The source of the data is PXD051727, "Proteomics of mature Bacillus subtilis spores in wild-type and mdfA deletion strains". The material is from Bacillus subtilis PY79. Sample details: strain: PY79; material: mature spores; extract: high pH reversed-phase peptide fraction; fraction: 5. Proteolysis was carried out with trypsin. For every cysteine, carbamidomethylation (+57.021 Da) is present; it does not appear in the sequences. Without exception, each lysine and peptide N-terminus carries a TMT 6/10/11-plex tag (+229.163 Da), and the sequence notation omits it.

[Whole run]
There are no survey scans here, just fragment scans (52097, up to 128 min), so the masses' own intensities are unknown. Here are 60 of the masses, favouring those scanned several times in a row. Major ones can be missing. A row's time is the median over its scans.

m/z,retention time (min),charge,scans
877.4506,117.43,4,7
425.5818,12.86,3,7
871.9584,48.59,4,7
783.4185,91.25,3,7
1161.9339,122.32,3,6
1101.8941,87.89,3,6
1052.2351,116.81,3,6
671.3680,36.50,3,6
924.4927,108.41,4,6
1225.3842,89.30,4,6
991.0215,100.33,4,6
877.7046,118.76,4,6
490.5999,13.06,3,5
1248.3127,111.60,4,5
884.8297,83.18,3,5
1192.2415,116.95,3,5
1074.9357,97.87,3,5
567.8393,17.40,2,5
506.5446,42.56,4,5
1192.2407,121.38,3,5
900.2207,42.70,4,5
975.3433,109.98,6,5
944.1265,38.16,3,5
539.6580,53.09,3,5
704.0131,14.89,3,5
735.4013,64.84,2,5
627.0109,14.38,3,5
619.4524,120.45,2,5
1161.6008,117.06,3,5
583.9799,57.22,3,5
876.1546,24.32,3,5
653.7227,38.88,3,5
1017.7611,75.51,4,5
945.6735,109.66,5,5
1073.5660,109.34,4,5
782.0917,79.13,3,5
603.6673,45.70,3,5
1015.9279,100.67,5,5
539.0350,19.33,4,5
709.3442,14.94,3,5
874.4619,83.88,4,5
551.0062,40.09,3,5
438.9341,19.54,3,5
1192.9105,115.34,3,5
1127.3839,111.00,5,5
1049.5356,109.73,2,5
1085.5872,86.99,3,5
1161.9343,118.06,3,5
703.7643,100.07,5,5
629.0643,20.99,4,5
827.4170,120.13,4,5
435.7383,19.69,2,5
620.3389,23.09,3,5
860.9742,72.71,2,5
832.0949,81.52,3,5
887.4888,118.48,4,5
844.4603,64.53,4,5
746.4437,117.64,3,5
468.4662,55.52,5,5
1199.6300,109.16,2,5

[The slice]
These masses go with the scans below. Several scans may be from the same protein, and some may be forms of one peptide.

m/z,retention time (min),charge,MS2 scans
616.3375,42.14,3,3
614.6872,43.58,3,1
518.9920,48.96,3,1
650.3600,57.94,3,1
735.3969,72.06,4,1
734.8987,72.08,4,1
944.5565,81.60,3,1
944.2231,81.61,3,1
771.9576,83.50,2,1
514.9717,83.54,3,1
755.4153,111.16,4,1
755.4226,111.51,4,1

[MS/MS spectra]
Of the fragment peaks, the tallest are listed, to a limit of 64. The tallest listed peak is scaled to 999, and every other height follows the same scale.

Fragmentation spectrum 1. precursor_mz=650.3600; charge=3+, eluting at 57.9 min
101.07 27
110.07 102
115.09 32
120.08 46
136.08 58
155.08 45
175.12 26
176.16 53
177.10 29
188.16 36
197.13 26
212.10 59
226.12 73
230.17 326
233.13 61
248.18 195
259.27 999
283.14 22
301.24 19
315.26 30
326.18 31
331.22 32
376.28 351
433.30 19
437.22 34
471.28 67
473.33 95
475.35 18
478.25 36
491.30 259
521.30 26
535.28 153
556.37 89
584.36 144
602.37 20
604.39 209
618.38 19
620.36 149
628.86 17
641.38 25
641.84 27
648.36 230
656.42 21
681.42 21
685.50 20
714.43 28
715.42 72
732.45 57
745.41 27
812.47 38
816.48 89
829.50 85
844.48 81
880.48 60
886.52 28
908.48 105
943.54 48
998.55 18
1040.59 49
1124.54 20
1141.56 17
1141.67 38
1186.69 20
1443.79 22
Proposed sequence: TM[Oxidation]GLPYPGGPQIDK with an M+1 precursor (confidence 0.99)
Assignments: y1 = 376.28 | y2 = 491.30 | y3 = 604.39 | y4 = 732.45 | y5 = 829.50 | y6 = 886.52 | y7 = 943.54 | y8 = 1040.59 | b1 = 331.22 | b2 = 478.25 | b3 = 535.28 | b4 = 648.36 | b5 = 745.41 | b6 = 908.48 | y4-H2O = 714.43 | y4-NH3 = 715.42 | y5-NH3 = 812.47 | b3-CH4SO = 471.28 | b4-CH4SO = 584.36 | b5-CH4SO = 681.42 | b6-CH4SO = 844.48 | b8-CH4SO = 998.55 | a4 = 620.36 | a6 = 880.48 | int. PGG = 212.10 | int. GPQ = 283.14 | int. PGGPQ = 437.22 | imm(Q) = 101.07 | imm(Y) = 136.08 | intact tag = 230.17

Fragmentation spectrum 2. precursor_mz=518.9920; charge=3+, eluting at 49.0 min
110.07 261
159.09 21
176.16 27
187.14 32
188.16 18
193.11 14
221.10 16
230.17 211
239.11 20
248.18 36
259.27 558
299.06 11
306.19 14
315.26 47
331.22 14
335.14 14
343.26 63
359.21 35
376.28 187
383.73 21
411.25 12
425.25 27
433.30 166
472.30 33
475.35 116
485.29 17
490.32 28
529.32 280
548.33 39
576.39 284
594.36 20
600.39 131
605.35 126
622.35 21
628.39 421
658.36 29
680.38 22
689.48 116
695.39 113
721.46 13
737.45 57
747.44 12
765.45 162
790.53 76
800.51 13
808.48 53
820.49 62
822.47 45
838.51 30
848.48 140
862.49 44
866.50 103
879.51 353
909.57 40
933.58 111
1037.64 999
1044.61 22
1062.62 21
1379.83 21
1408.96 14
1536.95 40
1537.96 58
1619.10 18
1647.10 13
Proposed sequence: ELGVHTITVK (confidence 0.99)
Assignments: y1 = 376.28 | y2 = 475.35 | y3 = 576.39 | y4 = 689.48 | y5 = 790.53 | b1 = 359.21 | b2 = 472.30 | b3 = 529.32 | b4 = 628.39 | b5 = 765.45 | b6 = 866.50 | y6-H2O = 909.57 | b5-H2O = 747.44 | b6-H2O = 848.48 | b8-H2O = 1062.62 | a1 = 331.22 | a4 = 600.39 | a5 = 737.45 | imm(H) = 110.07 | intact tag = 230.17

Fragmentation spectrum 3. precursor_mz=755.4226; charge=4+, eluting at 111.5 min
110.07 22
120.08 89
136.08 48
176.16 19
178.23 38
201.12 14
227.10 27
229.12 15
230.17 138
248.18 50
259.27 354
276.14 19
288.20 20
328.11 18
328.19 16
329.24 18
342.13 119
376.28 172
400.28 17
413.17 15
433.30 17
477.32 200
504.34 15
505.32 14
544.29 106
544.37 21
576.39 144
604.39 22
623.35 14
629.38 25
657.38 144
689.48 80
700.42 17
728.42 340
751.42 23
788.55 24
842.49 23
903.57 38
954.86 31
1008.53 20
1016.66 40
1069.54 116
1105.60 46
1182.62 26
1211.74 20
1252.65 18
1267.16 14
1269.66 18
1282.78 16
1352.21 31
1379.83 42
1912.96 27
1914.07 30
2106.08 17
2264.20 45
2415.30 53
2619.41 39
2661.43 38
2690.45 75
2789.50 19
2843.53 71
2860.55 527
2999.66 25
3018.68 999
Proposed sequence: GQEIAPEDLSASFQNSVIDVLVTK (confidence 0.90)
Assignments: y1 = 376.28 | y2 = 477.32 | y3 = 576.39 | y4 = 689.48 | y5 = 788.55 | y6 = 903.57 | y7 = 1016.66 | b3 = 544.29 | b4 = 657.38 | b5 = 728.42 | b8 = 1069.54 | b9 = 1182.62 | b10 = 1269.66 | a4 = 629.38 | a5 = 700.42 | int. VID = 328.19 | int. PED = 342.13 | int. APED = 413.17 | imm(F) = 120.08 | intact tag = 230.17

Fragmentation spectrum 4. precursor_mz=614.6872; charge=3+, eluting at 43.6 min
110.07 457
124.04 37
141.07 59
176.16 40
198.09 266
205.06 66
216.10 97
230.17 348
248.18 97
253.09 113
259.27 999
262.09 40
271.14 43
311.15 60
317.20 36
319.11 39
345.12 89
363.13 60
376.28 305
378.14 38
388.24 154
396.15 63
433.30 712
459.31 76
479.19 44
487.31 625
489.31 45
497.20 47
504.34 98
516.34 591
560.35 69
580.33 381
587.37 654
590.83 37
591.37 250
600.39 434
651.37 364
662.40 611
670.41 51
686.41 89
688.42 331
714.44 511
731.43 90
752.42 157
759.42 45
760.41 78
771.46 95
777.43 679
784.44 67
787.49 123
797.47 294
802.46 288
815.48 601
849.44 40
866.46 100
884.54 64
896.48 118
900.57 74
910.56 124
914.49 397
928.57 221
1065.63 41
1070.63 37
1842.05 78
Proposed sequence: SAVINTLHN[Deamidated]ASQK (confidence 0.99)
Assignments: y1 = 376.28 | y2 = 504.34 | y3 = 591.37 | y4 = 662.40 | y5 = 777.43 | y6 = 914.49 | b1 = 317.20 | b2 = 388.24 | b3 = 487.31 | b4 = 600.39 | b5 = 714.44 | b6 = 815.48 | b7 = 928.57 | b8 = 1065.63 | b9 2+ = 590.83 | y5-H2O = 759.42 | y5-NH3 = 760.41 | y6-H2O = 896.48 | b6-H2O = 797.47 | b7-H2O = 910.56 | a3 = 459.31 | a6 = 787.49 | a7 = 900.57 | prec = 1842.05 | int. NT-H2O = 198.09 | int. NT = 216.10 | int. HN[Deamidated] = 253.09 | imm(H) = 110.07 | intact tag = 230.17

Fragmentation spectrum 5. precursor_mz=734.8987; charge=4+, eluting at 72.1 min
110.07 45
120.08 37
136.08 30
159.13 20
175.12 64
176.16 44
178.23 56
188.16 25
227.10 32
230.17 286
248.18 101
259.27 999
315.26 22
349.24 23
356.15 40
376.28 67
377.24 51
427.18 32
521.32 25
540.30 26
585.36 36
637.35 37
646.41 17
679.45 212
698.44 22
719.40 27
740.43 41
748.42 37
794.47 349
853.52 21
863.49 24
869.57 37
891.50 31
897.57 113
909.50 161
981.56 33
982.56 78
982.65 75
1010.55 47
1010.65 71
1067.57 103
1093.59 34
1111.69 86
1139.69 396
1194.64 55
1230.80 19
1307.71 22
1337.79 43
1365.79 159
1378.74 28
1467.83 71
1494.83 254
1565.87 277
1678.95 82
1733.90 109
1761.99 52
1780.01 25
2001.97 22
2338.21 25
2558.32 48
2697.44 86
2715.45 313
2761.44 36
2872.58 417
Proposed sequence: FYKIEPEEALTM[Oxidation]TN[Deamidated]DKFR (confidence 0.90)
Assignments: y1 = 175.12 | y3 = 679.45 | y4 = 794.47 | y5 = 909.50 | y6 = 1010.55 | b1 = 377.24 | b2 = 540.30 | b3 = 897.57 | b4 = 1010.65 | b5 = 1139.69 | b7 = 1365.79 | b8 = 1494.83 | b9 = 1565.87 | b10 = 1678.95 | b11 = 1780.01 | y5-H2O = 891.50 | y7-CH4SO = 1093.59 | y8-CH4SO = 1194.64 | y9-CH4SO = 1307.71 | y13-CH4SO = 1733.90 | b11-H2O = 1761.99 | a1 = 349.24 | a3 = 869.57 | a4 = 982.65 | a5 = 1111.69 | a7 = 1337.79 | int. EPE = 356.15 | int. PEEA = 427.18 | imm(F) = 120.08 | imm(Y) = 136.08 | intact tag = 230.17

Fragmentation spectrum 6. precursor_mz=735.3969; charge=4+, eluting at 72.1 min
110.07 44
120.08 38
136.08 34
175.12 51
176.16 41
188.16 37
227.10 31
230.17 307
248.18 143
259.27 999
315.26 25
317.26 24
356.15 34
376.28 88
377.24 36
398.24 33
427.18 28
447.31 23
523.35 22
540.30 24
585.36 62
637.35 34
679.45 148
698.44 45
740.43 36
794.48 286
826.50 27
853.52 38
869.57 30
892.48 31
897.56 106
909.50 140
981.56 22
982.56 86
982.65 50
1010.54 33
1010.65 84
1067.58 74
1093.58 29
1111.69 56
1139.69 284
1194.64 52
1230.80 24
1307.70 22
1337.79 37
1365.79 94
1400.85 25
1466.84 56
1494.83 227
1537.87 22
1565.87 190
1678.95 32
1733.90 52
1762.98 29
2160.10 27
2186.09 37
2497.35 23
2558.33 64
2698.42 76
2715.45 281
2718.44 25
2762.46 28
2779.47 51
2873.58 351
Proposed sequence: FYKIEPEEALTM[Oxidation]TN[Deamidated]DKFR with an M+2 precursor (confidence 0.90)
Assignments: y1 = 175.12 | y3 = 679.45 | y4 = 794.48 | y5 = 909.50 | y6 = 1010.54 | b1 = 377.24 | b2 = 540.30 | b3 = 897.56 | b4 = 1010.65 | b5 = 1139.69 | b7 = 1365.79 | b8 = 1494.83 | b9 = 1565.87 | b10 = 1678.95 | b17 = 2762.46 | y5-NH3 = 892.48 | y7-CH4SO = 1093.58 | y8-CH4SO = 1194.64 | y13-CH4SO = 1733.90 | b11-NH3 = 1762.98 | a3 = 869.57 | a4 = 982.65 | a5 = 1111.69 | a7 = 1337.79 | a8 = 1466.84 | a9 = 1537.87 | int. EPE = 356.15 | int. PEEA = 427.18 | imm(F) = 120.08 | imm(Y) = 136.08 | intact tag = 230.17

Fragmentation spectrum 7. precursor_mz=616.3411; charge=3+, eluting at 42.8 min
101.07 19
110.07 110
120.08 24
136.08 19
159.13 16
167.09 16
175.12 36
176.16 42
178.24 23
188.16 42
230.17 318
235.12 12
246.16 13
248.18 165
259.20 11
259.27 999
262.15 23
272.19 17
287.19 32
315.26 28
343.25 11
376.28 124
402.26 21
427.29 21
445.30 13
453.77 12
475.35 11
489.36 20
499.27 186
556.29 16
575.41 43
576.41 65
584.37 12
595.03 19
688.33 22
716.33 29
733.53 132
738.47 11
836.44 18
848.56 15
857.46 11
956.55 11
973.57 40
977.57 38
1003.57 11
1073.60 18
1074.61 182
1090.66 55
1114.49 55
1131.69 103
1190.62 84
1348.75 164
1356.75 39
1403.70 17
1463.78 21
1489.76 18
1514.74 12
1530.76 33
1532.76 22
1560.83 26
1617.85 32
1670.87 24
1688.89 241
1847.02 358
Proposed sequence: GPN[Deamidated]GCPWDKK (confidence 0.99)
Assignments: y1 = 376.28 | y2 = 733.53 | y3 = 848.56 | y5 = 1131.69 | y7 = 1348.75 | y8 = 1463.78 | y9 = 1560.83 | b1 = 287.19 | b3 = 499.27 | b4 = 556.29 | b5 = 716.33 | b8 = 1114.49 | a1 = 259.20 | a5 = 688.33 | prec = 1847.02 | intact tag = 230.17

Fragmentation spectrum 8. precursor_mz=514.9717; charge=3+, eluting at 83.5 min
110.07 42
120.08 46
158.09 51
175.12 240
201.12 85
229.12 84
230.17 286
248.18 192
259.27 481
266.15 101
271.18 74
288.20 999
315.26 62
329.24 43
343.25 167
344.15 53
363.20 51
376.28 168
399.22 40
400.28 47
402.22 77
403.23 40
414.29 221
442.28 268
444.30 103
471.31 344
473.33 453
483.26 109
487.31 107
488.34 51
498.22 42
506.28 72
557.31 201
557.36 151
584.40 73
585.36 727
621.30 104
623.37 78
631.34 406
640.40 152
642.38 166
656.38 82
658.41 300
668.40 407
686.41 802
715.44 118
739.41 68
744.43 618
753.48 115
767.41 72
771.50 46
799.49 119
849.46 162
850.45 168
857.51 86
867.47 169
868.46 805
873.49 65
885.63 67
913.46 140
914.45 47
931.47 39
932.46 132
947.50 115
Proposed sequence: LAGNTLLDLDIR (confidence 0.99)
Assignments: y1 = 175.12 | y2 = 288.20 | y3 = 403.23 | y5 = 631.34 | y6 = 744.43 | y7 = 857.51 | b1 = 343.25 | b2 = 414.29 | b3 = 471.31 | b4 = 585.36 | b5 = 686.41 | b6 = 799.49 | y1-NH3 = 158.09 | y2-NH3 = 271.18 | b5-H2O = 668.40 | a1 = 315.26 | a4 = 557.36 | a5 = 658.41 | a6 = 771.50 | int. LD-CO = 201.12 | int. LD = 229.12 | int. DLD = 344.15 | intact tag = 230.17

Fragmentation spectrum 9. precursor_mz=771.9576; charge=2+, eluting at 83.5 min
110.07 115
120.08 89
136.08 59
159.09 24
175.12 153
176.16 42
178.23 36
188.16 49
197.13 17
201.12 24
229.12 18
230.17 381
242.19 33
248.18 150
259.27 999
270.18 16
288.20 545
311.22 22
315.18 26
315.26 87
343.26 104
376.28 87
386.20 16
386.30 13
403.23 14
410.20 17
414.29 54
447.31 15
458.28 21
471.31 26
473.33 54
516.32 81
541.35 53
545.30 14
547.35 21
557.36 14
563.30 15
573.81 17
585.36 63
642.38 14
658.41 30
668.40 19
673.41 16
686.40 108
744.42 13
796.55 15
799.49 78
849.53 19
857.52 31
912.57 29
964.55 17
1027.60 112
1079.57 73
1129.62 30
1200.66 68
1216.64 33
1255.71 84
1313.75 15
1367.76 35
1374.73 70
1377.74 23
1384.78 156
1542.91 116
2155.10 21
Same neutral mass as scan 8, at another charge and at about the same time. Shared peaks include scan 8's b3, b4, b5, b6, y1, y2, y3 and y6.
Proposed sequence: LAGNTLLDLDIR (confidence 0.99)
Assignments: y1 = 175.12 | y2 = 288.20 | y3 = 403.23 | y4 = 516.32 | y6 = 744.42 | y10 = 1129.62 | y11 = 1200.66 | b1 = 343.26 | b2 = 414.29 | b3 = 471.31 | b4 = 585.36 | b5 = 686.40 | b6 = 799.49 | b7 = 912.57 | b8 = 1027.60 | b10 = 1255.71 | y3-NH3 = 386.20 | b5-H2O = 668.40 | a1 = 315.26 | a2 = 386.30 | a4 = 557.36 | a5 = 658.41 | prec = 1542.91 | intact tag = 230.17

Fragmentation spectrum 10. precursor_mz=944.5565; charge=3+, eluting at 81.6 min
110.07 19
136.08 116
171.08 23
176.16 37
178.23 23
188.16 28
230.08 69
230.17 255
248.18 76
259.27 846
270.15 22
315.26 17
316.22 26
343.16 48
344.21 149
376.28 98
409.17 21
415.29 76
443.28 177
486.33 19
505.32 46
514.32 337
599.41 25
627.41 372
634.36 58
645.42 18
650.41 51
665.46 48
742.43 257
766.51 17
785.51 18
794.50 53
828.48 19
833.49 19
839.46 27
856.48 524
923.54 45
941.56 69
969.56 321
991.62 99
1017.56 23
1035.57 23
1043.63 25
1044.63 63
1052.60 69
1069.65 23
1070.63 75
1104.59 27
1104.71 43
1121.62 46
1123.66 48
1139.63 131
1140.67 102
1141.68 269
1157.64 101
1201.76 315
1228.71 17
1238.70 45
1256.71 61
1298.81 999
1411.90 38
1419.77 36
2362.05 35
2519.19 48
Proposed sequence: NVALN[Deamidated]NLTSVYIPPIKEEK with an M+1 precursor (confidence 0.85); or none of these (confidence 0.15)
Assignments: y1 = 376.28 | y2 = 505.32 | y3 = 634.36 | y4 = 991.62 | y5 = 1104.71 | y6 = 1201.76 | y7 = 1298.81 | y8 = 1411.90 | b1 = 344.21 | b2 = 443.28 | b3 = 514.32 | b4 = 627.41 | b5 = 742.43 | b6 = 856.48 | b7 = 969.56 | b9 = 1157.64 | b10 = 1256.71 | b11 = 1419.77 | b6-NH3 = 839.46 | b8-H2O = 1052.60 | b9-H2O = 1139.63 | b10-H2O = 1238.70 | a1 = 316.22 | a2 = 415.29 | a3 = 486.33 | a4 = 599.41 | a6 = 828.48 | a10 = 1228.71 | int. N[Deamidated]N = 230.08 | int. LN[Deamidated]N = 343.16 | int. PPIK = 665.46 | int. PPIKE = 794.50 | int. PPIKEE = 923.54 | imm(Y) = 136.08 | intact tag = 230.17

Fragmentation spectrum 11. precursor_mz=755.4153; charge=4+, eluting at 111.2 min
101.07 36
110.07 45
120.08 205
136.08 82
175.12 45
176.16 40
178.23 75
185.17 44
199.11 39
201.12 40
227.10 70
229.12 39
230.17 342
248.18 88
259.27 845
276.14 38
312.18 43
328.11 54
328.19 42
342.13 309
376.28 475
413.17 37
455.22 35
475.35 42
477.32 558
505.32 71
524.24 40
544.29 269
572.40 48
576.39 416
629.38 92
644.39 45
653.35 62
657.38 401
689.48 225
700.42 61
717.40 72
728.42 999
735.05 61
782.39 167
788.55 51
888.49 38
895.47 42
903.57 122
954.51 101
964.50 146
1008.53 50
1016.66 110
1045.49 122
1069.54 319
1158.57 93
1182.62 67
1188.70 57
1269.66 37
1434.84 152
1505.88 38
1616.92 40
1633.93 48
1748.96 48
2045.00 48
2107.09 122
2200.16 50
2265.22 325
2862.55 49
The same precursor as scan 3 and at about the same time. Recurring here: scan 3's b10, y1, y2, y3, y4, y5, y6 and y7.
Proposed sequence: GQEIAPEDLSASFQNSVIDVLVTK (confidence 0.99)
Assignments: y1 = 376.28 | y2 = 477.32 | y3 = 576.39 | y4 = 689.48 | y5 = 788.55 | y6 = 903.57 | y7 = 1016.66 | b3 = 544.29 | b4 = 657.38 | b5 = 728.42 | b7 = 954.51 | b8 = 1069.54 | b9 = 1182.62 | b10 = 1269.66 | a4 = 629.38 | a5 = 700.42 | int. PE-CO = 199.11 | int. LS = 201.12 | int. PE = 227.10 | int. DL = 229.12 | int. FQ = 276.14 | int. VID = 328.19 | int. PED = 342.13 | int. APED = 413.17 | int. PEDL = 455.22 | imm(Q) = 101.07 | imm(F) = 120.08 | intact tag = 230.17

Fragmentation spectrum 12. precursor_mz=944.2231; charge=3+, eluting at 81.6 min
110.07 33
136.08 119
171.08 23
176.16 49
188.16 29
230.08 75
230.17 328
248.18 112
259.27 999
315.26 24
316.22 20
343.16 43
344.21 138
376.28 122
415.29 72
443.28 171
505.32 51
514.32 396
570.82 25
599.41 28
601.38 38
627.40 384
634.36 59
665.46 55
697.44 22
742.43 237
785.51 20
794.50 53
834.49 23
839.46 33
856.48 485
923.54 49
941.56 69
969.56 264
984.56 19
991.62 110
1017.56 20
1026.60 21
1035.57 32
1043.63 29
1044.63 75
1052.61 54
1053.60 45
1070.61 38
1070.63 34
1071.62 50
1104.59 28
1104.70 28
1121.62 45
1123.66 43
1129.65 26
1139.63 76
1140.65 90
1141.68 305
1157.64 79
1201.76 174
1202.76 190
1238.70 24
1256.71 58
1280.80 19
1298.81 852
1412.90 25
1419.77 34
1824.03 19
Proposed sequence: NVALN[Deamidated]NLTSVYIPPIKEEK (confidence 0.95)
Assignments: y1 = 376.28 | y2 = 505.32 | y3 = 634.36 | y4 = 991.62 | y5 = 1104.70 | y6 = 1201.76 | y6 2+ = 601.38 | y7 = 1298.81 | b1 = 344.21 | b2 = 443.28 | b3 = 514.32 | b4 = 627.40 | b5 = 742.43 | b6 = 856.48 | b7 = 969.56 | b8 = 1070.61 | b9 = 1157.64 | b10 = 1256.71 | b11 = 1419.77 | y7-H2O = 1280.80 | y8-H2O 2+ = 697.44 | b9-H2O = 1139.63 | b10-H2O = 1238.70 | a1 = 316.22 | a2 = 415.29 | a4 = 599.41 | a7 = 941.56 | a9 = 1129.65 | int. N[Deamidated]N = 230.08 | int. LN[Deamidated]N = 343.16 | int. PPIK = 665.46 | int. PPIKE = 794.50 | int. PPIKEE = 923.54 | imm(Y) = 136.08 | intact tag = 230.17 | y6 isotope = 1202.76

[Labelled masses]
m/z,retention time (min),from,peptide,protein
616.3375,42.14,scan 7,GPN[Deamidated]GCPWDKK,yabN
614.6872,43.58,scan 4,SAVINTLHN[Deamidated]ASQK,tsaD
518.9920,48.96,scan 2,ELGVHTITVK,ktrC
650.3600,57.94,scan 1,TM[Oxidation]GLPYPGGPQIDK with an M+1 precursor,tsaD
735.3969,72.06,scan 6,FYKIEPEEALTM[Oxidation]TN[Deamidated]DKFR with an M+2 precursor,yabN
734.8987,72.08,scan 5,FYKIEPEEALTM[Oxidation]TN[Deamidated]DKFR,yabN
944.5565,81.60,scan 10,NVALN[Deamidated]NLTSVYIPPIKEEK with an M+1 precursor,yabN
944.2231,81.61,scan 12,NVALN[Deamidated]NLTSVYIPPIKEEK,yabN
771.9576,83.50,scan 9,LAGNTLLDLDIR,ktrC
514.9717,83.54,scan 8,LAGNTLLDLDIR,ktrC
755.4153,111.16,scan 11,GQEIAPEDLSASFQNSVIDVLVTK,tsaD
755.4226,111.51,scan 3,GQEIAPEDLSASFQNSVIDVLVTK,tsaD

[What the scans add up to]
- Scans 1, 3, 4 and 11: 3 peptides of tRNA N6-adenosine threonylcarbamoyltransferase (tsaD, O05518). These scans cover residues 177-190 and 220-256 of its 346 residues.
- Scans 2, 8 and 9: 2 peptides of Ktr system potassium uptake protein C (ktrC, P39760). These scans cover residues 90-99 and 158-169 of its 221 residues.
- Scans 5, 6, 7, 10 and 12: 3 peptides of Uncharacterized protein YabN (yabN, P37556). These scans cover residues 209-227, 245-254 and 433-450 of its 489 residues.